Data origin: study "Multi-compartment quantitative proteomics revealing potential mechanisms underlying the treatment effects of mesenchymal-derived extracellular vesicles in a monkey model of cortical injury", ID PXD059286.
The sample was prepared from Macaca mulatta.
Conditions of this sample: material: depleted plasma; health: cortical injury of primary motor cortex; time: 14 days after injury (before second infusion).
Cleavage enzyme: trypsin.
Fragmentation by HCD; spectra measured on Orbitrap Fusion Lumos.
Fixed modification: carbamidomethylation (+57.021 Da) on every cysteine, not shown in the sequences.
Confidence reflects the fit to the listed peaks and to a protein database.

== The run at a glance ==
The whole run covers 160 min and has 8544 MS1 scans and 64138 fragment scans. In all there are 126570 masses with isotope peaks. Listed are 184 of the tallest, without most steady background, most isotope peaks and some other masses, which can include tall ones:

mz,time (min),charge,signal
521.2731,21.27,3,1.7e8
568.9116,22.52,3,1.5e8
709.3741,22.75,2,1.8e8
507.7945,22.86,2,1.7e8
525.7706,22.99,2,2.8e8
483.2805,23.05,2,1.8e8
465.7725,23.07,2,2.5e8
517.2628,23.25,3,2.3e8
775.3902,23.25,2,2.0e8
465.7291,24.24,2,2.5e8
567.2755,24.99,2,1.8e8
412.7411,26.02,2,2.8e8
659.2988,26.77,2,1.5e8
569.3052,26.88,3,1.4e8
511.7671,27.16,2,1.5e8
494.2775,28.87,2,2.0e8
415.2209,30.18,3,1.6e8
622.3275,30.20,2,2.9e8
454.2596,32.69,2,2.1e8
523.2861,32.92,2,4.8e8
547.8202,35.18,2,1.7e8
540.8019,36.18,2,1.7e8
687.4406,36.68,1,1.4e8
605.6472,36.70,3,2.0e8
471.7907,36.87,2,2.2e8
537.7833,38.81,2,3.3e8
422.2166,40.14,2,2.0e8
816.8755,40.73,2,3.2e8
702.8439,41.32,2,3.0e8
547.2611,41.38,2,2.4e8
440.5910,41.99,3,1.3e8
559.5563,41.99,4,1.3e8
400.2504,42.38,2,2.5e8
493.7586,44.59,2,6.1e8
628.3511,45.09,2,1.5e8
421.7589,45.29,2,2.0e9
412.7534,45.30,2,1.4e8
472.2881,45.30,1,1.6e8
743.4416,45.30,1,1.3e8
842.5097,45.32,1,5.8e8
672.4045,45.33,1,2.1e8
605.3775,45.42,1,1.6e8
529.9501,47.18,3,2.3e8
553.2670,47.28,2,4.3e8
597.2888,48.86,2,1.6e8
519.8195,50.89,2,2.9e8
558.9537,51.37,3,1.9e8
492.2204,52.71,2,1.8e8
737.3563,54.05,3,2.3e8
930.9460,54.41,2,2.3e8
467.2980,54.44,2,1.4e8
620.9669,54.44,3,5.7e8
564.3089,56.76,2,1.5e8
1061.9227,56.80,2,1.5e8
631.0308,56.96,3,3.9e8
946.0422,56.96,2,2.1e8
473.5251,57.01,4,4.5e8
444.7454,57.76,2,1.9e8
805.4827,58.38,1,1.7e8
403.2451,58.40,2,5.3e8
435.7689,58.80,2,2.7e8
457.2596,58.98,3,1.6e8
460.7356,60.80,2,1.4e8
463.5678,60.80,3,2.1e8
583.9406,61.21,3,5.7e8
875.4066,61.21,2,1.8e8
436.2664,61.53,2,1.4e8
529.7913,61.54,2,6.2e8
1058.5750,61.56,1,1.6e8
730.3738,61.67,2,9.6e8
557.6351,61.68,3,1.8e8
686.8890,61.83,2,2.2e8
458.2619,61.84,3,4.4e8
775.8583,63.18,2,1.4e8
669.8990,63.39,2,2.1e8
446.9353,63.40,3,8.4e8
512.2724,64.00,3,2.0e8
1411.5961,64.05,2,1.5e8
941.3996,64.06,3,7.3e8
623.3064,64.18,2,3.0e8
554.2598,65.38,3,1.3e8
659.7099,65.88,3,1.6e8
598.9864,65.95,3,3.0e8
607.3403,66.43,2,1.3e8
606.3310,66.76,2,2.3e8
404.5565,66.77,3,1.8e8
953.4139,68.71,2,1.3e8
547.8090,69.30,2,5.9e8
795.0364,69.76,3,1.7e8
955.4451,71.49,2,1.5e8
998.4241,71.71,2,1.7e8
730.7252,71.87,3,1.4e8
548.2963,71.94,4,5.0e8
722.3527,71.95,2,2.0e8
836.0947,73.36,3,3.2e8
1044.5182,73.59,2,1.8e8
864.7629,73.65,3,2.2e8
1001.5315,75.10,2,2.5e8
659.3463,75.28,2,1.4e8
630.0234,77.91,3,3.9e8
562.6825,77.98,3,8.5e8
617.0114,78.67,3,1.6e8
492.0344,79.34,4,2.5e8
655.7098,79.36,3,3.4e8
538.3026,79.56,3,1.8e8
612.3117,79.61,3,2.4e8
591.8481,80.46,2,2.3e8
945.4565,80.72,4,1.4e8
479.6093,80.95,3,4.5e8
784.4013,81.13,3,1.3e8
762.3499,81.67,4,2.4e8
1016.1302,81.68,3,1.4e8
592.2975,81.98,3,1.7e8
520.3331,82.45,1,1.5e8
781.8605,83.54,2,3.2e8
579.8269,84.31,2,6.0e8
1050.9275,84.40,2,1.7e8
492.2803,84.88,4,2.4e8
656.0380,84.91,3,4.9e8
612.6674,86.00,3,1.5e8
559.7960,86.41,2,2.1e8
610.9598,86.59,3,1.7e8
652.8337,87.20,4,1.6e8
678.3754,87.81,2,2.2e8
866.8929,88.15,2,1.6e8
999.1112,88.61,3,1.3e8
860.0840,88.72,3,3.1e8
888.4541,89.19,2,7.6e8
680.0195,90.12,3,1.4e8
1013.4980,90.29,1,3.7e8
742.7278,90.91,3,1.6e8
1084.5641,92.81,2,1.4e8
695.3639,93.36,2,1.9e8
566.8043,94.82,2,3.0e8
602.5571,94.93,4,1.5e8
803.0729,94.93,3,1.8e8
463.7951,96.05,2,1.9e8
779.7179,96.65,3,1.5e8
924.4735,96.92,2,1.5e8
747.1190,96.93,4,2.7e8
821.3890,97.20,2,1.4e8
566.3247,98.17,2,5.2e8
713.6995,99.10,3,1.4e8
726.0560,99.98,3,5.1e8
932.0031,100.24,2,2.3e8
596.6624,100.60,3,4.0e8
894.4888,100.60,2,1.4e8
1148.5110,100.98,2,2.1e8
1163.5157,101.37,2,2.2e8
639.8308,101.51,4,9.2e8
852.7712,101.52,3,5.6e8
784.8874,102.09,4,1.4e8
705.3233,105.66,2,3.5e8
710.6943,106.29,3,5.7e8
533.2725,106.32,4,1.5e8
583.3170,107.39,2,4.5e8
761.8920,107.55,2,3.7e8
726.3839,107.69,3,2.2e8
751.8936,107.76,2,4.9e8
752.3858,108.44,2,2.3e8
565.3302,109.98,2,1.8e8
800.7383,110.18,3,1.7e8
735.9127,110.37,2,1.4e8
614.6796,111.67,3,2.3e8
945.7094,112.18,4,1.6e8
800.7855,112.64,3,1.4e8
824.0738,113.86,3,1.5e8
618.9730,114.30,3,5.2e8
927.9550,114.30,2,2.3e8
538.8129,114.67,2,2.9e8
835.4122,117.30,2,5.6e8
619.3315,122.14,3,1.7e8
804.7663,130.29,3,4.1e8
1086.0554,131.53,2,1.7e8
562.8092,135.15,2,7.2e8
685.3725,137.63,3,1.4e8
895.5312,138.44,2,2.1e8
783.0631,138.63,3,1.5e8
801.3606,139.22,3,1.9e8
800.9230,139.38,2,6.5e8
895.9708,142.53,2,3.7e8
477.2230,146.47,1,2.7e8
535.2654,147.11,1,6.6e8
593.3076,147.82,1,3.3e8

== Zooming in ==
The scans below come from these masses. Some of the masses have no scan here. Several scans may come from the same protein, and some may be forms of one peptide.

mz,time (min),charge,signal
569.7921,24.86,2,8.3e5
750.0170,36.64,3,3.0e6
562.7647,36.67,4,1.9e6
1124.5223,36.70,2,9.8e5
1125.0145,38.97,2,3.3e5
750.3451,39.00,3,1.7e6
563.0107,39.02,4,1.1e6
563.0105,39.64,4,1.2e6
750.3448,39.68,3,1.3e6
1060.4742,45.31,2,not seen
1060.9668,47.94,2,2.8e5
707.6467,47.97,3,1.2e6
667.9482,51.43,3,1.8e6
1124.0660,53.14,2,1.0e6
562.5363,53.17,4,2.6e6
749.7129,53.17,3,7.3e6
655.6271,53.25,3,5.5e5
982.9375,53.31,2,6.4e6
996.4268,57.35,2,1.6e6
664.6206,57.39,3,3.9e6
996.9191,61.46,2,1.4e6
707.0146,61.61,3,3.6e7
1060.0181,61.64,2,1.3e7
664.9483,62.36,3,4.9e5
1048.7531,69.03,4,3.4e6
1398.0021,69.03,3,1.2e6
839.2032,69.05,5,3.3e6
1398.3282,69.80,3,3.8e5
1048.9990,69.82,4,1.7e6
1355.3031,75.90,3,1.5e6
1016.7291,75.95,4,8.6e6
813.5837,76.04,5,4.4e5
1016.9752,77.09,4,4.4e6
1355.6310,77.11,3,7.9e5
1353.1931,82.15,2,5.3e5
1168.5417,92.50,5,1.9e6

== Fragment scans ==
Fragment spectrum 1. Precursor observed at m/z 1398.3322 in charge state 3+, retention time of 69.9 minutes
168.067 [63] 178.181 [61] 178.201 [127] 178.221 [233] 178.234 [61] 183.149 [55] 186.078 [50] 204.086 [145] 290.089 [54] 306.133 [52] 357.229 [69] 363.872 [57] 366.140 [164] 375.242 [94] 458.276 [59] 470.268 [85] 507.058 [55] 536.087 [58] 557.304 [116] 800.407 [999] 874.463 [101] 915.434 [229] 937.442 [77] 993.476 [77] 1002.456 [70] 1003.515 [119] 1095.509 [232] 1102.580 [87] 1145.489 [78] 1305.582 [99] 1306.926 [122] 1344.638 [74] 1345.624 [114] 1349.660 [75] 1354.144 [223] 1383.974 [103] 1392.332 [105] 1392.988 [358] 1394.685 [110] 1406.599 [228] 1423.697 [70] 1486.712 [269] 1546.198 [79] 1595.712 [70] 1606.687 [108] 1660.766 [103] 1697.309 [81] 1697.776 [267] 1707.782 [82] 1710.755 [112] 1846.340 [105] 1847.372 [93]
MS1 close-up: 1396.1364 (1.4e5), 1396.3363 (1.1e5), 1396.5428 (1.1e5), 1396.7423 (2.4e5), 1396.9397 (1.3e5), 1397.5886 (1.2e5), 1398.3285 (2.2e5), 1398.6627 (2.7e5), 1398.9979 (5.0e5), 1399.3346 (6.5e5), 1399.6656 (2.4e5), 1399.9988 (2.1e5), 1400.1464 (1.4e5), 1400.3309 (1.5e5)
Annotation: {"b3-H2O": 357.229, "b3": 375.242, "y4": 470.268, "y5": 557.304, "y7": 800.407, "b8": 874.463, "y8": 915.434, "b17-NH3++": 937.442, "b18-H2O++": 993.476, "b9": 1003.515, "y19++": 1095.509, "b10": 1102.580, "b24++": 1344.638, "y24-NH3++": 1345.624, "b12": 1349.660, "y24++": 1354.144, "prec-H2O+++": 1392.332, "y12": 1406.599, "b13": 1486.712, "y27++": 1546.198, "y28++": 1595.712, "y14": 1606.687, "b30++": 1697.309, "y15": 1707.782}
ID: KFVQGNTVEVSCHPGYSLPKEQTTVTCTEN(+0.98)GWSPTPR (probable)
Protein: Complement factor H (CFH, H9H3P6)

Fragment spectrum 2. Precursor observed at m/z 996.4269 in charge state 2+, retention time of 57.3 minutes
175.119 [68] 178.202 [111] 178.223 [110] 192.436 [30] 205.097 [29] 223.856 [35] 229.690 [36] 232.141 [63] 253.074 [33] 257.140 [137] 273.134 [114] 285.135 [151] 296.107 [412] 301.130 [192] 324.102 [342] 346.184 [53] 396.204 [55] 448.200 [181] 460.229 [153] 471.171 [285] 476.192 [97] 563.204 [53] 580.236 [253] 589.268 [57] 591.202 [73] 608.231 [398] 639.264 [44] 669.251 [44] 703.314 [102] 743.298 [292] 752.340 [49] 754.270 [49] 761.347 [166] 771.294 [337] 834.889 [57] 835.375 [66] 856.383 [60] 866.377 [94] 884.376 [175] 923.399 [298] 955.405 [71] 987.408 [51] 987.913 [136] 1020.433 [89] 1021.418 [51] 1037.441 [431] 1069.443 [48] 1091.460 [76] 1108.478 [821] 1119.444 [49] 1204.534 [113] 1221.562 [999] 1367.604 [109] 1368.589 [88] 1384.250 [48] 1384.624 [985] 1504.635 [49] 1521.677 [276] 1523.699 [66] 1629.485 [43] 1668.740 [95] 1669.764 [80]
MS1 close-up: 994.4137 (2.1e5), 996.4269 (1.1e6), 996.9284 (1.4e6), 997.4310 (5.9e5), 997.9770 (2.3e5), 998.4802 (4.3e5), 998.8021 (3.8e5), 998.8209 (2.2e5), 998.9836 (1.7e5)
Annotation: {"y1": 175.119, "y2": 232.141, "FH-CO internal": 257.140, "HY-CO internal": 273.134, "FH internal": 285.135, "a2": 296.107, "HY internal": 301.130, "b2": 324.102, "y3": 346.184, "YFH internal": 448.200, "y4": 460.229, "b3": 471.171, "a4": 580.236, "y5": 589.268, "b4": 608.231, "y6": 703.314, "a5": 743.298, "y13-H2O++": 752.340, "y13++": 761.347, "b5": 771.294, "a6": 856.383, "y7": 866.377, "b6": 884.376, "y8": 923.399, "b7": 955.405, "prec-NH3++": 987.913, "y9": 1037.441, "y10-NH3": 1091.460, "y10": 1108.478, "y11-NH3": 1204.534, "y11": 1221.562, "y12-NH3": 1367.604, "y12": 1384.624, "y13": 1521.677, "y14": 1668.740}
ID: CYFHYLANGYNENNGR (confident)
Protein: Complement factor H (CFH, H9H3P6)

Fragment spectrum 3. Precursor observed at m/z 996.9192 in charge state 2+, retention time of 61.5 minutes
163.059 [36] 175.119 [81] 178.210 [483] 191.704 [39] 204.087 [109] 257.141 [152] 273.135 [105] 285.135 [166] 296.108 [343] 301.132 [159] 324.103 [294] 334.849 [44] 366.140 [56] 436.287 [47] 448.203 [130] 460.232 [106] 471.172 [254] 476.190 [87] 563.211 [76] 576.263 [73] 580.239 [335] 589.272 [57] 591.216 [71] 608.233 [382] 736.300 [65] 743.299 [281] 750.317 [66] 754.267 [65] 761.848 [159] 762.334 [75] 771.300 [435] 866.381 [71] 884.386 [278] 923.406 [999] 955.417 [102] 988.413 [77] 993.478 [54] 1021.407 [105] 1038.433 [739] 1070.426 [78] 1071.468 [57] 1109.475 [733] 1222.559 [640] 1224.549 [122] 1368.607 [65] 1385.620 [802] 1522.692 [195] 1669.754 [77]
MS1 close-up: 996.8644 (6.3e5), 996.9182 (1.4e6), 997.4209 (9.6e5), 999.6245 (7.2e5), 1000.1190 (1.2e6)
Compared with scan 2, the neutral mass is about 0.98 Da heavier. Shared peaks include that scan's b5, b6, b7, y1, y4, y5, y7 and y8. Shifted by that mass: that scan's y9 to 1038.433, y10 to 1109.475, y11 to 1222.559, y12 to 1385.620, y13 to 1522.692.
Annotation: {"y1": 175.119, "FH-CO internal": 257.141, "HY-CO internal": 273.135, "FH internal": 285.135, "a2": 296.108, "HY internal": 301.132, "b2": 324.103, "YFH internal": 448.203, "y4": 460.232, "b3": 471.172, "a4": 580.239, "y5": 589.272, "b4": 608.233, "a5": 743.299, "y13++": 761.848, "b5": 771.300, "y7": 866.381, "b6": 884.386, "y8": 923.406, "b7": 955.417, "prec-NH3++": 988.413, "y9-NH3": 1021.407, "y9": 1038.433, "y10": 1109.475, "y11": 1222.559, "y12-NH3": 1368.607, "y12": 1385.620, "y13": 1522.692, "y14": 1669.754}
ID: CYFHYLAN(+0.98)GYNENNGR (confident)
Protein: Complement factor H (CFH, H9H3P6)

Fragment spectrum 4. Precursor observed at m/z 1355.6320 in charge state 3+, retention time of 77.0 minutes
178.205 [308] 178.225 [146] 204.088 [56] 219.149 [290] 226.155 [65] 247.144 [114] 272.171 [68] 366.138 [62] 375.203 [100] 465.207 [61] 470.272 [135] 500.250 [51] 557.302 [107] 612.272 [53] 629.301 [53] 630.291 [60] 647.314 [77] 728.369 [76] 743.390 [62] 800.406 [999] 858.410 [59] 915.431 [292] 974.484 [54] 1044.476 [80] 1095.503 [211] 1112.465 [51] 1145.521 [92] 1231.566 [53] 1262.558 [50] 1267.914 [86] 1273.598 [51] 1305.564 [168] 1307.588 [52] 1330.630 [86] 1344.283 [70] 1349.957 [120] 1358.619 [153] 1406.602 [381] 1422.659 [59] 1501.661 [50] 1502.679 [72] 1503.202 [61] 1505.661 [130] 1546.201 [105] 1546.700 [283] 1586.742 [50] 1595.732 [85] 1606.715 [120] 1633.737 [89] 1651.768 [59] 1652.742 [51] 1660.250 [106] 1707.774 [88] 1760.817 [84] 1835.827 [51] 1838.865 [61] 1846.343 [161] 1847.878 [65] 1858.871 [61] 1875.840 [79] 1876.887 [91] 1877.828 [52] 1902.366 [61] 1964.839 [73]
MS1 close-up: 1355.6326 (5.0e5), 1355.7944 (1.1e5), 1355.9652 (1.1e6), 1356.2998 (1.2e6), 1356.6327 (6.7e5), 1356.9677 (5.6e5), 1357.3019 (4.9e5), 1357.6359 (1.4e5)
Compared with scan 1, the neutral mass is about 128.10 Da lighter. The peaks in common include scan 1's y7, y8, y12, y14, y15, y19++, y27++ and y28++. Shifted by that mass: scan 1's b3 to 247.144 (b2 here), b10 to 974.484 (b9 here), b13 to 1358.619 (b12 here).
Annotation: {"a2": 219.149, "PK internal": 226.155, "b2": 247.144, "y2": 272.171, "b3": 375.203, "y4": 470.272, "y5": 557.302, "b6-H2O": 629.301, "b6-NH3": 630.291, "b6": 647.314, "b7-H2O": 728.369, "y6": 743.390, "y7": 800.406, "b8-NH3": 858.410, "y8": 915.431, "b9": 974.484, "y9": 1044.476, "y19++": 1095.503, "y10": 1145.521, "y11": 1305.564, "prec-NH3+++": 1349.957, "b12": 1358.619, "y12": 1406.602, "y25++": 1422.659, "y26++": 1502.679, "y13": 1505.661, "y27++": 1546.201, "y27++ isotope": 1546.700, "y28-H2O++": 1586.742, "y28++": 1595.732, "y14": 1606.715, "b30-H2O++": 1652.742, "y29++": 1660.250, "y15": 1707.774, "y16": 1835.827, "a17": 1847.878, "b17-NH3": 1858.871, "b17": 1875.840, "y17": 1964.839}
ID: FVQGNTVEVSCHPGYSLPKEQTTVTCTEN(+0.98)GWSPTPR (confident)
Protein: Complement factor H (CFH, H9H3P6)

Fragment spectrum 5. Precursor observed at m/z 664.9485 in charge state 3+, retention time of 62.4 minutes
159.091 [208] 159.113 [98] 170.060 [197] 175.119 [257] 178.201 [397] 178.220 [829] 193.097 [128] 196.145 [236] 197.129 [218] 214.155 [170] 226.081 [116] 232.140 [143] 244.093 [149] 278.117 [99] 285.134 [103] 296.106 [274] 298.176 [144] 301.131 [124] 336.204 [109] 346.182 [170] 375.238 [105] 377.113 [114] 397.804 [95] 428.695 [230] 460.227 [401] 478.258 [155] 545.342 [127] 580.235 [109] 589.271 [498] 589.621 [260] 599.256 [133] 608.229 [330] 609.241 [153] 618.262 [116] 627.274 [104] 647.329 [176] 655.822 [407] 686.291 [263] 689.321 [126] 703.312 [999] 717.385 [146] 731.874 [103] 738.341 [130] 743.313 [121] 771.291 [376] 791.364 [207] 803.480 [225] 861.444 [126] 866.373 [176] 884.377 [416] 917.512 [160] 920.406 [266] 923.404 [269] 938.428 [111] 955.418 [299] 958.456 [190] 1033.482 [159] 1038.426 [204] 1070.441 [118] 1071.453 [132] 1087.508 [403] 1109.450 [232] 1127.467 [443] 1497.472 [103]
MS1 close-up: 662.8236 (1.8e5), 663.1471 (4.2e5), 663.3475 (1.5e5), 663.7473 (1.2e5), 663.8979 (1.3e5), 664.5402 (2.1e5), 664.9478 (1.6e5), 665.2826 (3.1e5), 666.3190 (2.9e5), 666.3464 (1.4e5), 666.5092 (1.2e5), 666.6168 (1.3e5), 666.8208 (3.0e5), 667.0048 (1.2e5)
The same neutral mass as scan 3, in a different charge state. Recurring here: that scan's b7, y1, y4, y5, y7, y8, y9 and y10.
Annotation: {"y1": 175.119, "NE-H2O internal": 226.081, "y2": 232.140, "NE internal": 244.093, "FH internal": 285.134, "a2": 296.106, "HY internal": 301.131, "y3": 346.182, "y4": 460.227, "a4": 580.235, "y5": 589.271, "b4": 608.229, "y6-NH3": 686.291, "y6": 703.312, "b5": 771.291, "y7": 866.373, "b6": 884.377, "y8": 923.404, "b7": 955.418, "y9": 1038.426, "b8": 1070.441, "b8 isotope": 1071.453, "y10": 1109.450, "b9": 1127.467}
ID: CYFHYLAN(+0.98)GYNENNGR (confident)
Protein: Complement factor H (CFH, H9H3P6)

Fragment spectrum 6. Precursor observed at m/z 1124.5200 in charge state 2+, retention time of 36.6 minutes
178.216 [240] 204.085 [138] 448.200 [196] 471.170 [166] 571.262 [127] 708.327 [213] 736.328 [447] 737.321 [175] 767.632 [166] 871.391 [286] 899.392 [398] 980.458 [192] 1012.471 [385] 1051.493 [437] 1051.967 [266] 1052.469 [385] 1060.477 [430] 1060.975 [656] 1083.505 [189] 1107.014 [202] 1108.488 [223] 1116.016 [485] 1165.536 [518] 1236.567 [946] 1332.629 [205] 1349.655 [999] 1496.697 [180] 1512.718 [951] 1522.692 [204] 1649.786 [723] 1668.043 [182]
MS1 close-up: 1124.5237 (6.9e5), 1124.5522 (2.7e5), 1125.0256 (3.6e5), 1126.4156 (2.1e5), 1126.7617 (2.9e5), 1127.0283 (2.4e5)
Annotation: {"YFH internal": 448.200, "CYF internal": 471.170, "a5": 708.327, "b5": 736.328, "a6": 871.391, "b6": 899.392, "y16++": 980.458, "b7": 1012.471, "y9": 1051.493, "y17-NH3++": 1051.967, "y17-NH3++ isotope": 1052.469, "y17++": 1060.477, "y17++ isotope": 1060.975, "b8": 1083.505, "prec-NH3++": 1116.016, "y10": 1165.536, "y11": 1236.567, "y12-NH3": 1332.629, "y12": 1349.655, "y13": 1512.718, "y14": 1649.786}
ID: KCYFHYLANGYNENNGRK (probable)
Protein: Complement factor H (CFH, H9H3P6)

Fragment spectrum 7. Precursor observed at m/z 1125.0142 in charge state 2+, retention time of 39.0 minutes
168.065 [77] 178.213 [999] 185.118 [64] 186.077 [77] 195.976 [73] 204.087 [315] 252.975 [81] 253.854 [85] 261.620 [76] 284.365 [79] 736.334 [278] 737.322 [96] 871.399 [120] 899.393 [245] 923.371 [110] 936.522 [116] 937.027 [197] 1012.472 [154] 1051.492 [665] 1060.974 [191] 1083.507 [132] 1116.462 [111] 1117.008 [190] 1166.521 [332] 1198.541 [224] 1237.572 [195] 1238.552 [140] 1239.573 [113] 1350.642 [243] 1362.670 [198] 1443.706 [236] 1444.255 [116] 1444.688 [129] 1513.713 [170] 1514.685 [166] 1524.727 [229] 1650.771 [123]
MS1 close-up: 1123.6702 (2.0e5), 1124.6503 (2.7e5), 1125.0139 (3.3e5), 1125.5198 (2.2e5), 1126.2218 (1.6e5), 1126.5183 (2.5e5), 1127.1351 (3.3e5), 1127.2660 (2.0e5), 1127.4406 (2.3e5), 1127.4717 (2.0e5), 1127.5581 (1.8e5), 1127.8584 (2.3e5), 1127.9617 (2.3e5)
Relative to scan 6, this peptide measures about 0.99 Da heavier. Recurring here: that scan's b5, b6, b7, b8 and y9. Shifted by that mass: that scan's y10 to 1166.521, y11 to 1237.572, y12 to 1350.642, y13 to 1513.713, y14 to 1650.771.
Annotation: {"b5": 736.334, "a6": 871.399, "b6": 899.393, "b7": 1012.472, "y9": 1051.492, "y17++": 1060.974, "b8": 1083.507, "y10": 1166.521, "b9": 1198.541, "y11": 1237.572, "b10-NH3": 1238.552, "y12": 1350.642, "y13": 1513.713, "b12-H2O": 1514.685, "y14": 1650.771}
ID: KCYFHYLAN(+0.98)GYNENNGRK (probable)
Protein: Complement factor H (CFH, H9H3P6)

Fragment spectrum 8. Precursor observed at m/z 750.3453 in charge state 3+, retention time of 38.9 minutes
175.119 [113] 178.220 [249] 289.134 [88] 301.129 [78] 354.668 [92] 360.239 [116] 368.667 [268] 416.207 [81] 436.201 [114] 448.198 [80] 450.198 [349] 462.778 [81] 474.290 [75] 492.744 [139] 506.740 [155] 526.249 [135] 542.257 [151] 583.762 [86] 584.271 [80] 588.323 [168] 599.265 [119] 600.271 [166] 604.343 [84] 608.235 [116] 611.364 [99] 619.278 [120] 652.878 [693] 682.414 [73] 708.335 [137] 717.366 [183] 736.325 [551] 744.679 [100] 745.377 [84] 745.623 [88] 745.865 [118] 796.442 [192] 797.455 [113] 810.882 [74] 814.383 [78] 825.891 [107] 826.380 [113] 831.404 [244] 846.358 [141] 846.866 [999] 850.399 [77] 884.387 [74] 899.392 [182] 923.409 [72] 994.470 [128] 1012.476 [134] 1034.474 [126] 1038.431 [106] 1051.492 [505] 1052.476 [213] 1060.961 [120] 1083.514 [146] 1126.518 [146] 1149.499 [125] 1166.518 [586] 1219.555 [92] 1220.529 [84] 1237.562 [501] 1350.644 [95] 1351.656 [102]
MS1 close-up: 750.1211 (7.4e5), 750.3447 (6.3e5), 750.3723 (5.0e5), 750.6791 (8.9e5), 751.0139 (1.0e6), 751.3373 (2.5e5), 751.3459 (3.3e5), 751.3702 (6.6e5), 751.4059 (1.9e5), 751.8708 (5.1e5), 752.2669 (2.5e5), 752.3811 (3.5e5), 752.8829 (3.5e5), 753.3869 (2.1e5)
Same neutral mass as scan 7, at another charge and at about the same time. Shared peaks include scan 7's b6, b7, b8, y9, y10, y11, y12 and y17++.
Annotation: {"b2": 289.134, "HY internal": 301.129, "y3": 360.239, "b5++": 368.667, "y7++": 416.207, "YFH internal": 448.198, "b6++": 450.198, "b7++": 506.740, "y9++": 526.249, "b8++": 542.257, "y10++": 583.762, "y5": 588.323, "b4": 599.265, "y11++": 619.278, "a5": 708.335, "y6": 717.366, "b5": 736.325, "prec-NH3+++": 744.679, "y7-NH3": 814.383, "y14++": 825.891, "y7": 831.404, "b6": 899.392, "y8": 994.470, "b7": 1012.476, "y9-NH3": 1034.474, "y9": 1051.492, "y17++": 1060.961, "b8": 1083.514, "y10-NH3": 1149.499, "y10": 1166.518, "y11-H2O": 1219.555, "y11-NH3": 1220.529, "y11": 1237.562, "y12": 1350.644, "y12 isotope": 1351.656}
ID: KCYFHYLAN(+0.98)GYNENNGRK (confident)
Protein: Complement factor H (CFH, H9H3P6)

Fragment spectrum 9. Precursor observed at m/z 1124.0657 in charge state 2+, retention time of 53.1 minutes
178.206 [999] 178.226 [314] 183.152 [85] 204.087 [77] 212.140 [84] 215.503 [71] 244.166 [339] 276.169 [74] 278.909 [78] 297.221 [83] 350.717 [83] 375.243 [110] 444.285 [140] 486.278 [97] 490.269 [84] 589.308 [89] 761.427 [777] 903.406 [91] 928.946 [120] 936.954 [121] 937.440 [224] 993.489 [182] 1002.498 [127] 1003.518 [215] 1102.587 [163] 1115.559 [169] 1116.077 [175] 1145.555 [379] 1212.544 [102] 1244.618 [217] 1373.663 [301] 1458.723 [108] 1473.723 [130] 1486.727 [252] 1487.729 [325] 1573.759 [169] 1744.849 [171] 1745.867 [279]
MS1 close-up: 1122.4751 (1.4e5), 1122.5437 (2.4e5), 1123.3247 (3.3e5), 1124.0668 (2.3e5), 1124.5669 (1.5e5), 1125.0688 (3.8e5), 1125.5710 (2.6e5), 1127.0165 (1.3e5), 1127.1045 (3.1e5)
Against scan 1, this peptide measures about 1945.86 Da lighter. Shared peaks include that scan's b3, b9, b10 and b13.
Annotation: {"y2": 244.166, "b2": 276.169, "b3": 375.243, "y4": 444.285, "b4-NH3": 486.278, "y7": 761.427, "y17++": 936.954, "b17-NH3++": 937.440, "b18-H2O++": 993.489, "b18++": 1002.498, "b9": 1003.518, "b10": 1102.587, "prec-NH3++": 1115.559, "y10": 1145.555, "y11": 1244.618, "y12": 1373.663, "a13": 1458.723, "b13": 1486.727, "b13 isotope": 1487.729, "y14": 1573.759, "y16": 1744.849, "y16 isotope": 1745.867}
ID: KFVQGNTVEVSCHPGYSLPK (confident)
Protein: Complement factor H (CFH, H9H3P6)

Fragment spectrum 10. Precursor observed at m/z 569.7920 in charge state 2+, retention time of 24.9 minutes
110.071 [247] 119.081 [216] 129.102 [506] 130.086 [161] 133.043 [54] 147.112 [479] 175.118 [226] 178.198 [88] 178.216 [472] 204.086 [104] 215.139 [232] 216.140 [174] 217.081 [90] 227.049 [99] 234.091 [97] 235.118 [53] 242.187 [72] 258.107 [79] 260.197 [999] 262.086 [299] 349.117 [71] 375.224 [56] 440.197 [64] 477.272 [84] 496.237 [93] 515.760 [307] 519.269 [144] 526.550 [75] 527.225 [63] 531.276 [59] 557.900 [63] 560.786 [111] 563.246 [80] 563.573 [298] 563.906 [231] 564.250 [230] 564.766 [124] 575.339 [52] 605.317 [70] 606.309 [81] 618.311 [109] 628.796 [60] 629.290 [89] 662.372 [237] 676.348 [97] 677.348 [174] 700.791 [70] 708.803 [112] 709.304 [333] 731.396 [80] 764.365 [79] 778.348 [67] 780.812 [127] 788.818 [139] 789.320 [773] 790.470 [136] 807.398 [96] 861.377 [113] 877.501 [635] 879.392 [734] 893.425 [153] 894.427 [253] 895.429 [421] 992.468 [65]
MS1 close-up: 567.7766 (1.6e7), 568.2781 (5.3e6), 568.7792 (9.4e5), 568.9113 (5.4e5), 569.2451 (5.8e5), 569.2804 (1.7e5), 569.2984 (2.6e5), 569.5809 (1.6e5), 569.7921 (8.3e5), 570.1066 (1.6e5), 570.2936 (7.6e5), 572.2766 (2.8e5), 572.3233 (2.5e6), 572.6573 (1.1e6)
Annotation: {"y1-H2O": 129.102, "y1-NH3": 130.086, "Imm-C(cam)": 133.043, "y1": 147.112, "a2": 234.091, "y2-H2O": 242.187, "y2": 260.197, "b2": 262.086, "b3": 349.117, "y3": 375.224, "b8++": 440.197, "y9++": 519.269, "prec-H2O++": 560.786, "b5": 564.250, "y5": 575.339, "y6": 662.372, "b7": 764.365, "y7": 790.470, "b8-H2O": 861.377, "y8": 877.501, "b8": 879.392, "b9": 992.468}
ID: TCSKSSIDIK (confident)
Protein: Complement factor H (CFH, H9H3P6)

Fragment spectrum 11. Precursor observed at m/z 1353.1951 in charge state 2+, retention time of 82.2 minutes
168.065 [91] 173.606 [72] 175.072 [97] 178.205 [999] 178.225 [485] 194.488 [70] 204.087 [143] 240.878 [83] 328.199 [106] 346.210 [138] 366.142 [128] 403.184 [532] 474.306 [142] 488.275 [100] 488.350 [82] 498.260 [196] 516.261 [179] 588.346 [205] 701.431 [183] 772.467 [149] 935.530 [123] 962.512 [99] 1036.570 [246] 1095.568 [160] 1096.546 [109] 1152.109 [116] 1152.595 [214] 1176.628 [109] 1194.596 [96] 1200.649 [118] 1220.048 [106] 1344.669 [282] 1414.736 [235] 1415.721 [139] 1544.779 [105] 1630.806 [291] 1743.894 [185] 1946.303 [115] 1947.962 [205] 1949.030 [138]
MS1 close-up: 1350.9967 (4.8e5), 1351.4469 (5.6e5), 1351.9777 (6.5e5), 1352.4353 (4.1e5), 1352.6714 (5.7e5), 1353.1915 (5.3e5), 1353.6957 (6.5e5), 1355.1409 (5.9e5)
Annotation: {"b2": 175.072, "y3-H2O": 328.199, "y3": 346.210, "b4": 403.184, "y4": 474.306, "a5": 488.275, "b5-H2O": 498.260, "b5": 516.261, "y5": 588.346, "y6": 701.431, "y7": 772.467, "y8": 935.530, "y9": 1036.570, "y19++": 1095.568, "y20++": 1152.109, "prec-NH3++": 1344.669, "y12": 1414.736, "y14": 1630.806, "y15": 1743.894, "y17": 1947.962}
ID: SSIDIKNGFISESQYTYALNKQAK (confident)
Protein: Complement factor H (CFH, H9H3P6)

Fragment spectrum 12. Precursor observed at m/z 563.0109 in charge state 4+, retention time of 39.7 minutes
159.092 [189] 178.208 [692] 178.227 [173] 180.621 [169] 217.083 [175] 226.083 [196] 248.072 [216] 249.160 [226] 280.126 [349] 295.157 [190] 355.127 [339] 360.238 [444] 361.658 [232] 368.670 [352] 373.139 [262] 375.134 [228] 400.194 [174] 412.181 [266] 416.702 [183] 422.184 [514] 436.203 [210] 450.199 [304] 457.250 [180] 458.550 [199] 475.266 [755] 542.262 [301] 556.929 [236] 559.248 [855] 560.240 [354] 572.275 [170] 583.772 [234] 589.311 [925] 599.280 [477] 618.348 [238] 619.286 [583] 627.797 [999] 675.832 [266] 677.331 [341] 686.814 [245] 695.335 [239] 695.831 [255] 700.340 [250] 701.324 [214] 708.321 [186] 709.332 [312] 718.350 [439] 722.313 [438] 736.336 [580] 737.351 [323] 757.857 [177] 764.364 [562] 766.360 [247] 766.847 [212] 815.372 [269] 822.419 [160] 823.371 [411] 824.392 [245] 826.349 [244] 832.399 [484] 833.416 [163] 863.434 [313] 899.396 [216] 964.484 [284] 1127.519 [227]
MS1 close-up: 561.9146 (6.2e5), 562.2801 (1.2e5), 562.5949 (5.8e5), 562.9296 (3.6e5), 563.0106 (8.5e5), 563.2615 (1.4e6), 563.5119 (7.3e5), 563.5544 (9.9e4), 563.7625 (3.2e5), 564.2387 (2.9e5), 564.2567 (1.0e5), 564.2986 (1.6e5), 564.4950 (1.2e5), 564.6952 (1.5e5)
The same neutral mass as scan 8, in a different charge state. A modification may sit on another residue here, which would move the fragments between the two sites. Shared peaks include that scan's b5, b5++, b6, b6++, b8++, y3, y10++ and y11++.
Annotation: {"y4+++": 159.092, "y3++": 180.621, "y5++": 295.157, "y3": 360.238, "b5++": 368.670, "y7++": 416.702, "b6++": 450.199, "y4": 475.266, "b8++": 542.262, "y5-NH3": 572.275, "y10++": 583.772, "y5": 589.311, "b9++": 599.280, "y11++": 619.286, "b10++": 627.797, "y12++": 675.832, "y6-H2O": 700.340, "y6-NH3": 701.324, "b11++": 709.332, "y6": 718.350, "b5": 736.336, "b12++": 766.360, "y7-NH3": 815.372, "y7": 832.399, "b6": 899.396}
ID: KCYFHYLANGYNENN(+0.98)GRK (confident)
Protein: Complement factor H (CFH, H9H3P6)

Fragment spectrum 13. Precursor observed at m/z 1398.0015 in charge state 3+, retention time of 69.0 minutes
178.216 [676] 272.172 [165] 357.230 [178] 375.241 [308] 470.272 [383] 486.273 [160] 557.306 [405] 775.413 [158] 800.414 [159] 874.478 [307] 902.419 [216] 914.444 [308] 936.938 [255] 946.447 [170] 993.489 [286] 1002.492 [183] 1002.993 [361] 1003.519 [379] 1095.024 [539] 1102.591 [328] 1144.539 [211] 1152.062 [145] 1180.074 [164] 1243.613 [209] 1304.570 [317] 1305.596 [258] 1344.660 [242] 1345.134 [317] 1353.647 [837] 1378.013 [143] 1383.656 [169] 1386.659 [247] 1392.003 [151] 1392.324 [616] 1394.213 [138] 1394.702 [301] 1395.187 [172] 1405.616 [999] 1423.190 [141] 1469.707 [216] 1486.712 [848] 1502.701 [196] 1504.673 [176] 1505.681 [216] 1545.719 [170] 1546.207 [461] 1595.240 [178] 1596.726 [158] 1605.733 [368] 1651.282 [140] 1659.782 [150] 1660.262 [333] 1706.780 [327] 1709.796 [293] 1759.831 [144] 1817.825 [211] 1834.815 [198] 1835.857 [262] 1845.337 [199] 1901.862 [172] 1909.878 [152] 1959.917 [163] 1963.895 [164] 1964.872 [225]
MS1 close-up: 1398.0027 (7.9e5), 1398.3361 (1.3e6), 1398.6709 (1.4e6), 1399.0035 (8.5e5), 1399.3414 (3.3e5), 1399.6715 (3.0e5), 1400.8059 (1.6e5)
Against scan 1, this peptide measures about 0.99 Da lighter. The peaks in common include that scan's b8, b9, b10, b13, b24++, y4, y5 and y7. Shifted by that mass, divided by the ion's charge: that scan's y8 to 914.444, y12 to 1405.616, y15 to 1706.780, y19++ to 1095.024, y24++ to 1353.647.
Annotation: {"y2": 272.172, "b3-H2O": 357.230, "b3": 375.241, "y4": 470.272, "b4-NH3": 486.273, "y5": 557.306, "b7": 775.413, "y7": 800.414, "b8": 874.478, "b16++": 902.419, "y8": 914.444, "b17-H2O++": 936.938, "b18-H2O++": 993.489, "b18++": 1002.492, "b18++ isotope": 1002.993, "b9": 1003.519, "y19++": 1095.024, "b10": 1102.591, "y10": 1144.539, "b22++": 1243.613, "y11": 1304.570, "b24++": 1344.660, "y24-NH3++": 1345.134, "y24++": 1353.647, "prec-H2O+++": 1392.003, "prec-NH3+++": 1392.324, "b25++": 1394.213, "b25++ isotope": 1394.702, "y12": 1405.616, "b13-NH3": 1469.707, "b13": 1486.712, "y13": 1504.673, "y13 isotope": 1505.681, "y27++": 1545.719, "y28++": 1595.240, "y14": 1605.733, "y29++": 1659.782, "y15": 1706.780, "y31++": 1759.831, "y16-NH3": 1817.825, "y16": 1834.815, "y33++": 1845.337, "b34-NH3++": 1901.862, "y17": 1963.895}
ID: KFVQGNTVEVSCHPGYSLPKEQTTVTCTENGWSPTPR (confident)
Protein: Complement factor H (CFH, H9H3P6)

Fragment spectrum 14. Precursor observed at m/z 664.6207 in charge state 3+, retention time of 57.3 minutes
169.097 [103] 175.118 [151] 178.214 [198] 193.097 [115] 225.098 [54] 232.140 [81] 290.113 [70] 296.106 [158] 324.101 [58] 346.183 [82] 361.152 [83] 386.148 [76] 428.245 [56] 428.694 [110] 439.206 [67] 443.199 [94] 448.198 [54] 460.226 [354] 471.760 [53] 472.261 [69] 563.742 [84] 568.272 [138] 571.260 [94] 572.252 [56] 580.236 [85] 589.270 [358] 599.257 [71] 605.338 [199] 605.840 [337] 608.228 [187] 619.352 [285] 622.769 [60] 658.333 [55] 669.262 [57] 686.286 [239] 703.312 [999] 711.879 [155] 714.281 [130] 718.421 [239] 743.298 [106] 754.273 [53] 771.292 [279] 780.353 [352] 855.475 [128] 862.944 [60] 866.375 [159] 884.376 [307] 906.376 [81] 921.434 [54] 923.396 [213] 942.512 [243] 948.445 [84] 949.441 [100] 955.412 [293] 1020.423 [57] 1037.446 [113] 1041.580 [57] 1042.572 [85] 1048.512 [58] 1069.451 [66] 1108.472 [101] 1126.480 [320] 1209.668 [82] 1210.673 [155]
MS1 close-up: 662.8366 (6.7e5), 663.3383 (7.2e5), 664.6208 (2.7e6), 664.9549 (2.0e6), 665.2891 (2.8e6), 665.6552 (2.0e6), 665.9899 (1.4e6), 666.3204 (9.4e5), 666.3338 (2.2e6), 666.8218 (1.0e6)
Same neutral mass as scan 2, in a different charge state and at about the same time. Shared peaks include that scan's y3, y4, y5, y6, y7, y8, y9 and y10.
Annotation: {"y1": 175.118, "y2": 232.140, "a2": 296.106, "b2": 324.101, "y3": 346.183, "b5++": 386.148, "y4-NH3": 443.199, "YFH internal": 448.198, "y4": 460.226, "b9++": 563.742, "y5-H2O": 571.260, "a4": 580.236, "y5": 589.270, "b4": 608.228, "y6-NH3": 686.286, "y6": 703.312, "a5": 743.298, "b5": 771.292, "y7": 866.375, "b6": 884.376, "y8-NH3": 906.376, "y8": 923.396, "b7": 955.412, "y9": 1037.446, "b8": 1069.451, "y10": 1108.472, "b9": 1126.480}
ID: CYFHYLANGYNENNGR (confident)
Protein: Complement factor H (CFH, H9H3P6)

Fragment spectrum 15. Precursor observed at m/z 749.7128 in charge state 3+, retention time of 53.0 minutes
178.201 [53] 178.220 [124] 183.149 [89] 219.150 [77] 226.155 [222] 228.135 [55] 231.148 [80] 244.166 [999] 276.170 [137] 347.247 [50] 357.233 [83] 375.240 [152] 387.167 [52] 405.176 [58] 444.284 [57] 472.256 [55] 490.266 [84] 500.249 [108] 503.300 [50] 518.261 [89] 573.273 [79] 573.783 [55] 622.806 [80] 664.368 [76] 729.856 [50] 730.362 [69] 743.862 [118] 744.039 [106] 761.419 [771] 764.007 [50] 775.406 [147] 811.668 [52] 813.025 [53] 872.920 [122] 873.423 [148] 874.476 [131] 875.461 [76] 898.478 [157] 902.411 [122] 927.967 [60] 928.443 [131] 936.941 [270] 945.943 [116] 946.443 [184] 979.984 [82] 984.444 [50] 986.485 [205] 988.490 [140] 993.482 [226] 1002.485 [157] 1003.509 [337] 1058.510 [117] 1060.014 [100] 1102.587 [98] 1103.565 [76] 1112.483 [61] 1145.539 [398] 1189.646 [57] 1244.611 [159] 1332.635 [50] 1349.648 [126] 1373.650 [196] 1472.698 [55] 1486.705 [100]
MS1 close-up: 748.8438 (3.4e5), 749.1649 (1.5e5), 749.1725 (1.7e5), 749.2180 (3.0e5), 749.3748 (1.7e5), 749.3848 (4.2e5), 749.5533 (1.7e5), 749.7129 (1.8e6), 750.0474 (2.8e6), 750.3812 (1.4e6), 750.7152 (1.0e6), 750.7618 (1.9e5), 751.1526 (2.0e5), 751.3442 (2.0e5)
Same neutral mass as scan 9, at another charge and at about the same time. Shared peaks include scan 9's b18++, y2, y4, y7, y10, y11, y12 and y17++.
Annotation: {"y2-H2O": 226.155, "VQ internal": 228.135, "y2": 244.166, "b2": 276.170, "a3": 347.247, "b3-H2O": 357.233, "b3": 375.240, "PGYS internal": 405.176, "y4": 444.284, "b4": 503.300, "PGYSL internal": 518.261, "y10++": 573.273, "y11++": 622.806, "y6": 664.368, "b13++": 743.862, "prec-NH3+++": 744.039, "y7": 761.419, "b7": 775.406, "y16++": 872.920, "y16++ isotope": 873.423, "b8": 874.476, "y8": 898.478, "y17-NH3++": 928.443, "y17++": 936.941, "b17++": 945.943, "b17++ isotope": 946.443, "y18++": 986.485, "b18-H2O++": 993.482, "b18++": 1002.485, "b9": 1003.509, "y9": 1058.510, "y19++": 1060.014, "b10": 1102.587, "y10": 1145.539, "y11": 1244.611, "b12-NH3": 1332.635, "b12": 1349.648, "y12": 1373.650, "y13": 1472.698, "b13": 1486.705}
ID: KFVQGNTVEVSCHPGYSLPK (confident)
Protein: Complement factor H (CFH, H9H3P6)

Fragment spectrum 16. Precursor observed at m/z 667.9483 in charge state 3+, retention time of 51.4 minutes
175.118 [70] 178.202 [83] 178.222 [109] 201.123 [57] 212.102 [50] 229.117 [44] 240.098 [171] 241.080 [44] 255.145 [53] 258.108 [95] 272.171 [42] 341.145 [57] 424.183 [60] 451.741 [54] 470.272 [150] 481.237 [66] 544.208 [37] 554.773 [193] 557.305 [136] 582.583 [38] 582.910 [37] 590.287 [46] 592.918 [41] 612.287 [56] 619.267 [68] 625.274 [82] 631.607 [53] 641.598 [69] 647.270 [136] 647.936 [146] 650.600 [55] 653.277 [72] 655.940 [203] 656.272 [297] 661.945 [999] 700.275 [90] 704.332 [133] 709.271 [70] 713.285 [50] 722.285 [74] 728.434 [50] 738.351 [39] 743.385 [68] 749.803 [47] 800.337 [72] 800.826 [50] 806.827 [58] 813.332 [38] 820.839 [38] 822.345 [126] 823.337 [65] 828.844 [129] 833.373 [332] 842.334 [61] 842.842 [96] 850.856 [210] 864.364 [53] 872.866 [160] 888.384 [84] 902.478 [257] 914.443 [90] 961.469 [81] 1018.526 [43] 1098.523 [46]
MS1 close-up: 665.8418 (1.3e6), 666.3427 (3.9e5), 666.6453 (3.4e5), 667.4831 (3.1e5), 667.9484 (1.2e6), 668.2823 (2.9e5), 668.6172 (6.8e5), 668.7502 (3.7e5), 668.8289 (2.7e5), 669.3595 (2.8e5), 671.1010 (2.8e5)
Compared with scan 13, this peptide measures about 2190.16 Da lighter. Recurring here: that scan's y2, y4, y5 and y8.
Annotation: {"y1": 175.118, "b2-H2O": 240.098, "b2-NH3": 241.080, "y2-NH3": 255.145, "b2": 258.108, "y2": 272.171, "b3-H2O": 341.145, "y4": 470.272, "y5": 557.305, "prec-H2O+++": 661.945, "y12-H2O++": 713.285, "y12++": 722.285, "y6": 743.385, "y14-H2O++": 813.332, "y14++": 822.345, "y15++": 872.866, "y8": 914.443}
ID: EQTTVTCTENGWSPTPR with a calcium ion in place of two protons (+37.947 Da) (unlocalised) (probable)
Protein: Complement factor H (CFH, H9H3P6)

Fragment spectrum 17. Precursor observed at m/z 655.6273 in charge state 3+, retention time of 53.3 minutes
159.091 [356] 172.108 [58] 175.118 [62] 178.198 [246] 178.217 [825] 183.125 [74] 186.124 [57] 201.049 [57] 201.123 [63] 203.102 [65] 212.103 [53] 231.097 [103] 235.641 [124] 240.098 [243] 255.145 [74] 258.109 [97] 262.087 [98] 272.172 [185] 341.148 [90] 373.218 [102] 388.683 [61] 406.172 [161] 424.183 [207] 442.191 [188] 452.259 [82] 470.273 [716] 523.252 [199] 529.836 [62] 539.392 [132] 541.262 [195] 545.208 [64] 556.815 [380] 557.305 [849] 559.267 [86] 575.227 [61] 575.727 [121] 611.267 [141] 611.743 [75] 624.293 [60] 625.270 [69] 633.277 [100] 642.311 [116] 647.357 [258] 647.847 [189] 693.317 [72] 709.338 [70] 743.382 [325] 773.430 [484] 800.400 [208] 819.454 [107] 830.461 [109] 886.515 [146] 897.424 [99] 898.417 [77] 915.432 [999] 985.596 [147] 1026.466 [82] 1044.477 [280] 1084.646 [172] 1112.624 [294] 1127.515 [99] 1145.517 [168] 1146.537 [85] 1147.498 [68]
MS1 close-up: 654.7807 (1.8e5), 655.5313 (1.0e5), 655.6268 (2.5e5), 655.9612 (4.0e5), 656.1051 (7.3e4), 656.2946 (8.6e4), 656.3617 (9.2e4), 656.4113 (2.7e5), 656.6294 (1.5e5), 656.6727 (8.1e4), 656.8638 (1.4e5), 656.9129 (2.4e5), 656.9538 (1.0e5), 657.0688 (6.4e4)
Relative to scan 4, the neutral mass is about 2100.01 Da lighter. Shared peaks include scan 4's y2, y4, y5, y6, y7, y8, y9 and y10.
Annotation: {"Imm-W": 159.091, "y1": 175.118, "TV internal": 201.123, "TT internal": 203.102, "TE internal": 231.097, "y4++": 235.641, "b2-H2O": 240.098, "y2-NH3": 255.145, "b2": 258.109, "TC internal": 262.087, "y2": 272.172, "b3-H2O": 341.148, "y3": 373.218, "b4-H2O": 442.191, "y4-H2O": 452.259, "y4": 470.273, "b5-H2O": 541.262, "y5": 557.305, "b5": 559.267, "b6-H2O": 642.311, "y6": 743.382, "y7": 800.400, "y8-H2O": 897.424, "y8-NH3": 898.417, "y8": 915.432, "y9-H2O": 1026.466, "y9": 1044.477, "y10-H2O": 1127.515, "y10": 1145.517}
ID: EQTTVTCTEN(+0.98)GWSPTPR (confident)
Protein: Complement factor H (CFH, H9H3P6)

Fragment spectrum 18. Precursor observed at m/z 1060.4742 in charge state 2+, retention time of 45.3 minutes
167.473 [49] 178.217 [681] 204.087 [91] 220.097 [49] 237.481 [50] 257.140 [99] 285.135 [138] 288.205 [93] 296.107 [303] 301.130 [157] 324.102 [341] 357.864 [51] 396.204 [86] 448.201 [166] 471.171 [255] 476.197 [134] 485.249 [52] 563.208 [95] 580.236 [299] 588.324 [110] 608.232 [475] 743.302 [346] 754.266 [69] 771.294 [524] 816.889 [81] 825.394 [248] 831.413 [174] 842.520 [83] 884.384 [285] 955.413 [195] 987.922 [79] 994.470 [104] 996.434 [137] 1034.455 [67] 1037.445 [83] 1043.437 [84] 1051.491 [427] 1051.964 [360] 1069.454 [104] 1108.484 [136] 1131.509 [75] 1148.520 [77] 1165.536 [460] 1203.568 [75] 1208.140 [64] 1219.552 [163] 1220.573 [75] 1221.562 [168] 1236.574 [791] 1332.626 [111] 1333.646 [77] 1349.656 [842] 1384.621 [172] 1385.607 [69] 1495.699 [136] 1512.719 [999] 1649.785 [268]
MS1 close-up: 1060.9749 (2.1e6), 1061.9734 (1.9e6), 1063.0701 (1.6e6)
Compared with scan 6, the neutral mass is about 128.09 Da lighter. Shared peaks include that scan's y9, y10, y11, y12, y13 and y14. Shifted by that mass: scan 6's b5 to 608.232 (b4 here), b6 to 771.294 (b5 here), b7 to 884.384 (b6 here), b8 to 955.413 (b7 here).
Annotation: {"FH-CO internal": 257.140, "FH internal": 285.135, "a2": 296.107, "HY internal": 301.130, "b2": 324.102, "YFH internal": 448.201, "b3": 471.171, "HYLA internal": 485.249, "a4": 580.236, "y5": 588.324, "b4": 608.232, "a5": 743.302, "b5": 771.294, "y14-NH3++": 816.889, "y14++": 825.394, "y7": 831.413, "b6": 884.384, "b7": 955.413, "y8": 994.470, "y9-NH3": 1034.455, "y9": 1051.491, "prec-NH3++": 1051.964, "b8": 1069.454, "y10-NH3": 1148.520, "y10": 1165.536, "y11-NH3": 1219.552, "y11": 1236.574, "y12-NH3": 1332.626, "y12": 1349.656, "y13-NH3": 1495.699, "y13": 1512.719, "y14": 1649.785}
ID: CYFHYLANGYNENNGRK (confident)
Protein: Complement factor H (CFH, H9H3P6)

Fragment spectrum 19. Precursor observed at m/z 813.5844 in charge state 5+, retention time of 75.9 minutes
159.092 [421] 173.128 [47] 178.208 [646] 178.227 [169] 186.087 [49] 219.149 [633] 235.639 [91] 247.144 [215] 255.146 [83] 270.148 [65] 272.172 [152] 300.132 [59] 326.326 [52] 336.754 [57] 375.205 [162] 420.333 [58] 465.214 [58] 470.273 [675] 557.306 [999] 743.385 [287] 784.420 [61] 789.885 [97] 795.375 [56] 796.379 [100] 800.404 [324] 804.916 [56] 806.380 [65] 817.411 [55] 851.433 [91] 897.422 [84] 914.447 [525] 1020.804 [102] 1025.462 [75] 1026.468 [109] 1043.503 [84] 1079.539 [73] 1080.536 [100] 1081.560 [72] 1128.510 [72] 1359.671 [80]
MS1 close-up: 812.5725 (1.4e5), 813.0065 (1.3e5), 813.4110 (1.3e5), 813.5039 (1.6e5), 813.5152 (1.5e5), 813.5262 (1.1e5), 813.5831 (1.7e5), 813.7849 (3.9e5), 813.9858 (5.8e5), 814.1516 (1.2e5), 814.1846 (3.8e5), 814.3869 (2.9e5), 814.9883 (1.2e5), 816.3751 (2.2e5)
Compared with scan 4, the neutral mass is about 0.99 Da lighter. Shared peaks include scan 4's b2, b3, y2, y4, y5, y6 and y7. Shifted by that mass: that scan's y8 to 914.447, y9 to 1043.503.
Annotation: {"Imm-W": 159.092, "QG internal": 186.087, "a2": 219.149, "y4++": 235.639, "b2": 247.144, "y2-NH3": 255.146, "y5-H2O++": 270.148, "y2": 272.172, "QGN internal": 300.132, "b3": 375.205, "y4": 470.273, "y5": 557.306, "y6": 743.385, "y7": 800.404, "y8-NH3": 897.422, "y8": 914.447, "y9-NH3": 1026.468, "y9": 1043.503}
ID: FVQGNTVEVSCHPGYSLPKEQTTVTCTENGWSPTPR (probable)
Protein: Complement factor H (CFH, H9H3P6)

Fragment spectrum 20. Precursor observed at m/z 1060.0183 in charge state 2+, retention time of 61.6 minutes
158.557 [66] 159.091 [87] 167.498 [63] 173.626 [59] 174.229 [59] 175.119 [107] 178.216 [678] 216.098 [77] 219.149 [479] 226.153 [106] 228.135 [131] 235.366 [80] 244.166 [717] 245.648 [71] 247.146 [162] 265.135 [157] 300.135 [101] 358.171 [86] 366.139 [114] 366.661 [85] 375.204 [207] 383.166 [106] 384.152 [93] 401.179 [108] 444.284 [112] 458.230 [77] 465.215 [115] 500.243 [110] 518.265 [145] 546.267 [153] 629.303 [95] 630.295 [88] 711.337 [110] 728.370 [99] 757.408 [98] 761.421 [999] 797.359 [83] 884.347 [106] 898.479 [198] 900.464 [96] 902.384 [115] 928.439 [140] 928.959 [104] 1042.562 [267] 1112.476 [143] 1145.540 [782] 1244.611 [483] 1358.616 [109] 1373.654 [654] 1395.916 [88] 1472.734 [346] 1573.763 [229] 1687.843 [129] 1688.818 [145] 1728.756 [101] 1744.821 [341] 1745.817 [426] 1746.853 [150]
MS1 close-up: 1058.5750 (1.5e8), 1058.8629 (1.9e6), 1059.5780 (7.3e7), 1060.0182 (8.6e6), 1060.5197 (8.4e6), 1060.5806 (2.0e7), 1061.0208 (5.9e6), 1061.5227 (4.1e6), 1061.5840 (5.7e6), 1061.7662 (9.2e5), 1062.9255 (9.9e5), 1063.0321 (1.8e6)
Against scan 15, the neutral mass is about 128.09 Da lighter. Recurring here: that scan's y2, y4, y7, y8, y10, y11 and y12. Moved by the same mass: scan 15's b3 to 247.146 (b2 here), b4 to 375.204 (b3 here), b13 to 1358.616 (b12 here).
Annotation: {"NT internal": 216.098, "a2": 219.149, "y2-H2O": 226.153, "VQ internal": 228.135, "y2": 244.166, "b2": 247.146, "b3": 375.204, "QGNT internal": 401.179, "y4": 444.284, "PGYSL internal": 518.265, "b5": 546.267, "b6-H2O": 629.303, "b6-NH3": 630.295, "b7-H2O": 728.370, "y7": 761.421, "y8": 898.479, "y17-NH3++": 928.439, "y10": 1145.540, "y11": 1244.611, "b12": 1358.616, "y12": 1373.654, "y13": 1472.734, "y14": 1573.763, "y16": 1744.821, "y16 isotope": 1745.817}
ID: FVQGNTVEVSCHPGYSLPK (confident)
Protein: Complement factor H (CFH, H9H3P6)

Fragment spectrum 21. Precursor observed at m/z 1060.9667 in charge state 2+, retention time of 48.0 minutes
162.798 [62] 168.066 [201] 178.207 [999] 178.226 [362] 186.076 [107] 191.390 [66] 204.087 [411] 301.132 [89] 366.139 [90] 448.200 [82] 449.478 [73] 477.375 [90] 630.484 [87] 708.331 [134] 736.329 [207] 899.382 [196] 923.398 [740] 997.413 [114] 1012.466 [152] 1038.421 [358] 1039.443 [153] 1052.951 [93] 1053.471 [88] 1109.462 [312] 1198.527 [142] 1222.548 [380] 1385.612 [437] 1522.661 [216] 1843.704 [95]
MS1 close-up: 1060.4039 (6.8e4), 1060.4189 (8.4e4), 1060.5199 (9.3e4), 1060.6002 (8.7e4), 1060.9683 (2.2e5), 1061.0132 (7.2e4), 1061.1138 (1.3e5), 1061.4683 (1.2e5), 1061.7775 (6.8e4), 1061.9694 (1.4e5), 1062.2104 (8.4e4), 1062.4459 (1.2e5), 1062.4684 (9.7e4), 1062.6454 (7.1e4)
Relative to scan 3, this peptide measures about 128.09 Da heavier. Recurring here: scan 3's y8, y9, y10, y11, y12 and y13. Shifted by that mass: that scan's b4 to 736.329 (b5 here), b5 to 899.382 (b6 here), b6 to 1012.466 (b7 here).
Annotation: {"HY internal": 301.132, "YFH internal": 448.200, "a5": 708.331, "b5": 736.329, "b6": 899.382, "y8": 923.398, "b7": 1012.466, "y9": 1038.421, "y10": 1109.462, "b9": 1198.527, "y11": 1222.548, "y12": 1385.612, "y13": 1522.661}
ID: KCYFHYLAN(+0.98)GYNENNGR (probable)
Protein: Complement factor H (CFH, H9H3P6)

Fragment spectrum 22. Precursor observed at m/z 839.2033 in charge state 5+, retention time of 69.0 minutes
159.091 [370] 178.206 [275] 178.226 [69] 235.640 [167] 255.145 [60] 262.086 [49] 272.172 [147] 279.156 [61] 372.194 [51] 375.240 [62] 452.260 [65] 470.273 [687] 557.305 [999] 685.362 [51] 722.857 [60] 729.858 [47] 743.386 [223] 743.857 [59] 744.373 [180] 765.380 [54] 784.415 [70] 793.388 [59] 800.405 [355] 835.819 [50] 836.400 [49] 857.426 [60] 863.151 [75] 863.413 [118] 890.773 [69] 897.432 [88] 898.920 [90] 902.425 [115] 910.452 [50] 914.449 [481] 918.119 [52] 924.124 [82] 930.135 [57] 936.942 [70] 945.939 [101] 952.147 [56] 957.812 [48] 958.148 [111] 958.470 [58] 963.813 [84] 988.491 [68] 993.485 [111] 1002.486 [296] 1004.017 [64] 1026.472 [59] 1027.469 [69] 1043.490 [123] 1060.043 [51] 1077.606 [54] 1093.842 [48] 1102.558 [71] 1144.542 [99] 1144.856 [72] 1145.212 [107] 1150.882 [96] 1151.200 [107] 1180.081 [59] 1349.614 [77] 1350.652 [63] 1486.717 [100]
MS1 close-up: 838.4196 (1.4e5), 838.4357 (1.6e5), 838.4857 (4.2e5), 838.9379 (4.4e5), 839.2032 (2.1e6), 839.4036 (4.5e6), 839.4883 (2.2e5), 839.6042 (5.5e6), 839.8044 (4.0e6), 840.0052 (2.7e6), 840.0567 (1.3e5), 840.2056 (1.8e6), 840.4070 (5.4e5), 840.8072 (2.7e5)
Same neutral mass as scan 13, at another charge and at about the same time. Shared peaks include that scan's b16++, b18++, y2, y4, y5, y7, y8 and y10.
Annotation: {"Imm-W": 159.091, "y4++": 235.640, "y2-NH3": 255.145, "TC internal": 262.086, "y2": 272.172, "y5++": 279.156, "y6++": 372.194, "b3": 375.240, "y4-H2O": 452.260, "y4": 470.273, "y5": 557.305, "y6": 743.386, "b13++": 743.857, "y7": 800.405, "y8-NH3": 897.432, "b16++": 902.425, "y8": 914.449, "b17-H2O++": 936.942, "b17++": 945.939, "b18-H2O++": 993.485, "b18++": 1002.486, "y9-NH3": 1026.472, "y9-NH3 isotope": 1027.469, "y9": 1043.490, "y10": 1144.542, "b13": 1486.717}
ID: KFVQGNTVEVSCHPGYSLPKEQTTVTCTENGWSPTPR (probable)
Protein: Complement factor H (CFH, H9H3P6)

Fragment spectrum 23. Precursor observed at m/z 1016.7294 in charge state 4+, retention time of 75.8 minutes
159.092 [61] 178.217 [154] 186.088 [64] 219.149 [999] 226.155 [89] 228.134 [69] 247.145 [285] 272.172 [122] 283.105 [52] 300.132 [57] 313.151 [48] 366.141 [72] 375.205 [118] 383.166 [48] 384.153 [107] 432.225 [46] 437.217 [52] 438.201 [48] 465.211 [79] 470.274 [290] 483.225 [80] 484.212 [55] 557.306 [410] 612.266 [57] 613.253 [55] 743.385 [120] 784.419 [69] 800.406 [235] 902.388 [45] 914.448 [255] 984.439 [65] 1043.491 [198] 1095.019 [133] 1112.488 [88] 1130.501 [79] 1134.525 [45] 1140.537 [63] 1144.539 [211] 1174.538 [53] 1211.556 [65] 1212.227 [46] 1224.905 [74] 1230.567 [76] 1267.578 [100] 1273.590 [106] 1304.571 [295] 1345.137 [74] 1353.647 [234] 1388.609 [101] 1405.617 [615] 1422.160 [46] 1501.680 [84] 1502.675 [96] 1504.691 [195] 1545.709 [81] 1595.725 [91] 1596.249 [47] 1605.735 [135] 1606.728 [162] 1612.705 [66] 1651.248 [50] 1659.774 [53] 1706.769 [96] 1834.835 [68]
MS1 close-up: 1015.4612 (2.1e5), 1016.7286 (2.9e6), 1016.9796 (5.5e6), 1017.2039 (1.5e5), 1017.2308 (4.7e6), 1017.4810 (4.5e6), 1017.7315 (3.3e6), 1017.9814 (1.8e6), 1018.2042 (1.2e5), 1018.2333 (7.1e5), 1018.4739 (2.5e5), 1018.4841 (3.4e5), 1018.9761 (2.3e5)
The same neutral mass as scan 19, in a different charge state and at about the same time. The peaks in common include that scan's b3, y2, y4, y5, y6, y7, y8 and y9.
Annotation: {"Imm-W": 159.092, "QG internal": 186.088, "a2": 219.149, "PK internal": 226.155, "VQ internal": 228.134, "b2": 247.145, "y2": 272.172, "QGN internal": 300.132, "b3": 375.205, "b4": 432.225, "y4": 470.274, "y5": 557.306, "y6": 743.385, "y7": 800.406, "y8": 914.448, "y9": 1043.491, "y19++": 1095.019, "y10": 1144.539, "y32+++": 1211.556, "y33+++": 1230.567, "y11": 1304.571, "y24-NH3++": 1345.137, "y24++": 1353.647, "y12": 1405.617, "y13": 1504.691, "y27++": 1545.709, "y14": 1605.735, "y14 isotope": 1606.728, "y29-NH3++": 1651.248, "y29++": 1659.774, "y15": 1706.769, "y16": 1834.835}
ID: FVQGNTVEVSCHPGYSLPKEQTTVTCTENGWSPTPR (confident)
Protein: Complement factor H (CFH, H9H3P6)

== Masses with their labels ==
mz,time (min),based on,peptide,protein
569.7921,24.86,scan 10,TCSKSSIDIK,CFH
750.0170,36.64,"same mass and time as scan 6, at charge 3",KCYFHYLANGYNENNGRK,CFH
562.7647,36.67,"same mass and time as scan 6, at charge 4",KCYFHYLANGYNENNGRK,CFH
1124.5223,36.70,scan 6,KCYFHYLANGYNENNGRK,CFH
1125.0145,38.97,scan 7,KCYFHYLAN(+0.98)GYNENNGRK,CFH
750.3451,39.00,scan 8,KCYFHYLAN(+0.98)GYNENNGRK,CFH
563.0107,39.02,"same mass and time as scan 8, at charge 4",KCYFHYLAN(+0.98)GYNENNGRK,CFH
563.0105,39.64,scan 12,KCYFHYLANGYNENN(+0.98)GRK,CFH
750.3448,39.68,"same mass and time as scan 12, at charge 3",KCYFHYLANGYNENN(+0.98)GRK,CFH
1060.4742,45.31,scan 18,CYFHYLANGYNENNGRK,CFH
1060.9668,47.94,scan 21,KCYFHYLAN(+0.98)GYNENNGR,CFH
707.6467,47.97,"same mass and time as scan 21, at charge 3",KCYFHYLAN(+0.98)GYNENNGR,CFH
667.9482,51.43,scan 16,EQTTVTCTENGWSPTPR with a calcium ion in place of two protons (+37.947 Da); the site is not settled,CFH
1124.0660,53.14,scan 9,KFVQGNTVEVSCHPGYSLPK,CFH
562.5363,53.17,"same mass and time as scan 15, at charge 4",KFVQGNTVEVSCHPGYSLPK,CFH
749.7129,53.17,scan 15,KFVQGNTVEVSCHPGYSLPK,CFH
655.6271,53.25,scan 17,EQTTVTCTEN(+0.98)GWSPTPR,CFH
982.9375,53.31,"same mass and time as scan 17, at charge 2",EQTTVTCTEN(+0.98)GWSPTPR,CFH
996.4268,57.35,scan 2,CYFHYLANGYNENNGR,CFH
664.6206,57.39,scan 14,CYFHYLANGYNENNGR,CFH
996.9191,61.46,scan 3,CYFHYLAN(+0.98)GYNENNGR,CFH
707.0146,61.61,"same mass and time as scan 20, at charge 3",FVQGNTVEVSCHPGYSLPK,CFH
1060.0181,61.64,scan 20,FVQGNTVEVSCHPGYSLPK,CFH
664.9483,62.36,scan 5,CYFHYLAN(+0.98)GYNENNGR,CFH
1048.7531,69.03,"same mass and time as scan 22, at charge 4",KFVQGNTVEVSCHPGYSLPKEQTTVTCTENGWSPTPR,CFH
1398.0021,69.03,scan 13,KFVQGNTVEVSCHPGYSLPKEQTTVTCTENGWSPTPR,CFH
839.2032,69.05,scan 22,KFVQGNTVEVSCHPGYSLPKEQTTVTCTENGWSPTPR,CFH
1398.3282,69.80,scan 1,KFVQGNTVEVSCHPGYSLPKEQTTVTCTEN(+0.98)GWSPTPR,CFH
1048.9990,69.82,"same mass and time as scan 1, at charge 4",KFVQGNTVEVSCHPGYSLPKEQTTVTCTEN(+0.98)GWSPTPR,CFH
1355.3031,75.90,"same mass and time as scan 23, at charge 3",FVQGNTVEVSCHPGYSLPKEQTTVTCTENGWSPTPR,CFH
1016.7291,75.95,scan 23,FVQGNTVEVSCHPGYSLPKEQTTVTCTENGWSPTPR,CFH
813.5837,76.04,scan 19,FVQGNTVEVSCHPGYSLPKEQTTVTCTENGWSPTPR,CFH
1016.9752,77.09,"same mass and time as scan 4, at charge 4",FVQGNTVEVSCHPGYSLPKEQTTVTCTEN(+0.98)GWSPTPR,CFH
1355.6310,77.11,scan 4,FVQGNTVEVSCHPGYSLPKEQTTVTCTEN(+0.98)GWSPTPR,CFH
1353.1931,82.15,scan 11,SSIDIKNGFISESQYTYALNKQAK,CFH
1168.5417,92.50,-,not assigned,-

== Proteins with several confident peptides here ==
- Scans 1, 2, 3, 4, 5, 6, 7, 8, 9, 10, 11, 12, 13, 14, 15, 16, 17, 18, 19, 20, 21, 22 and 23: 11 peptides of Complement factor H (CFH, H9H3P6). These scans cover residues 388-441 and 447-474 of its 1235 residues.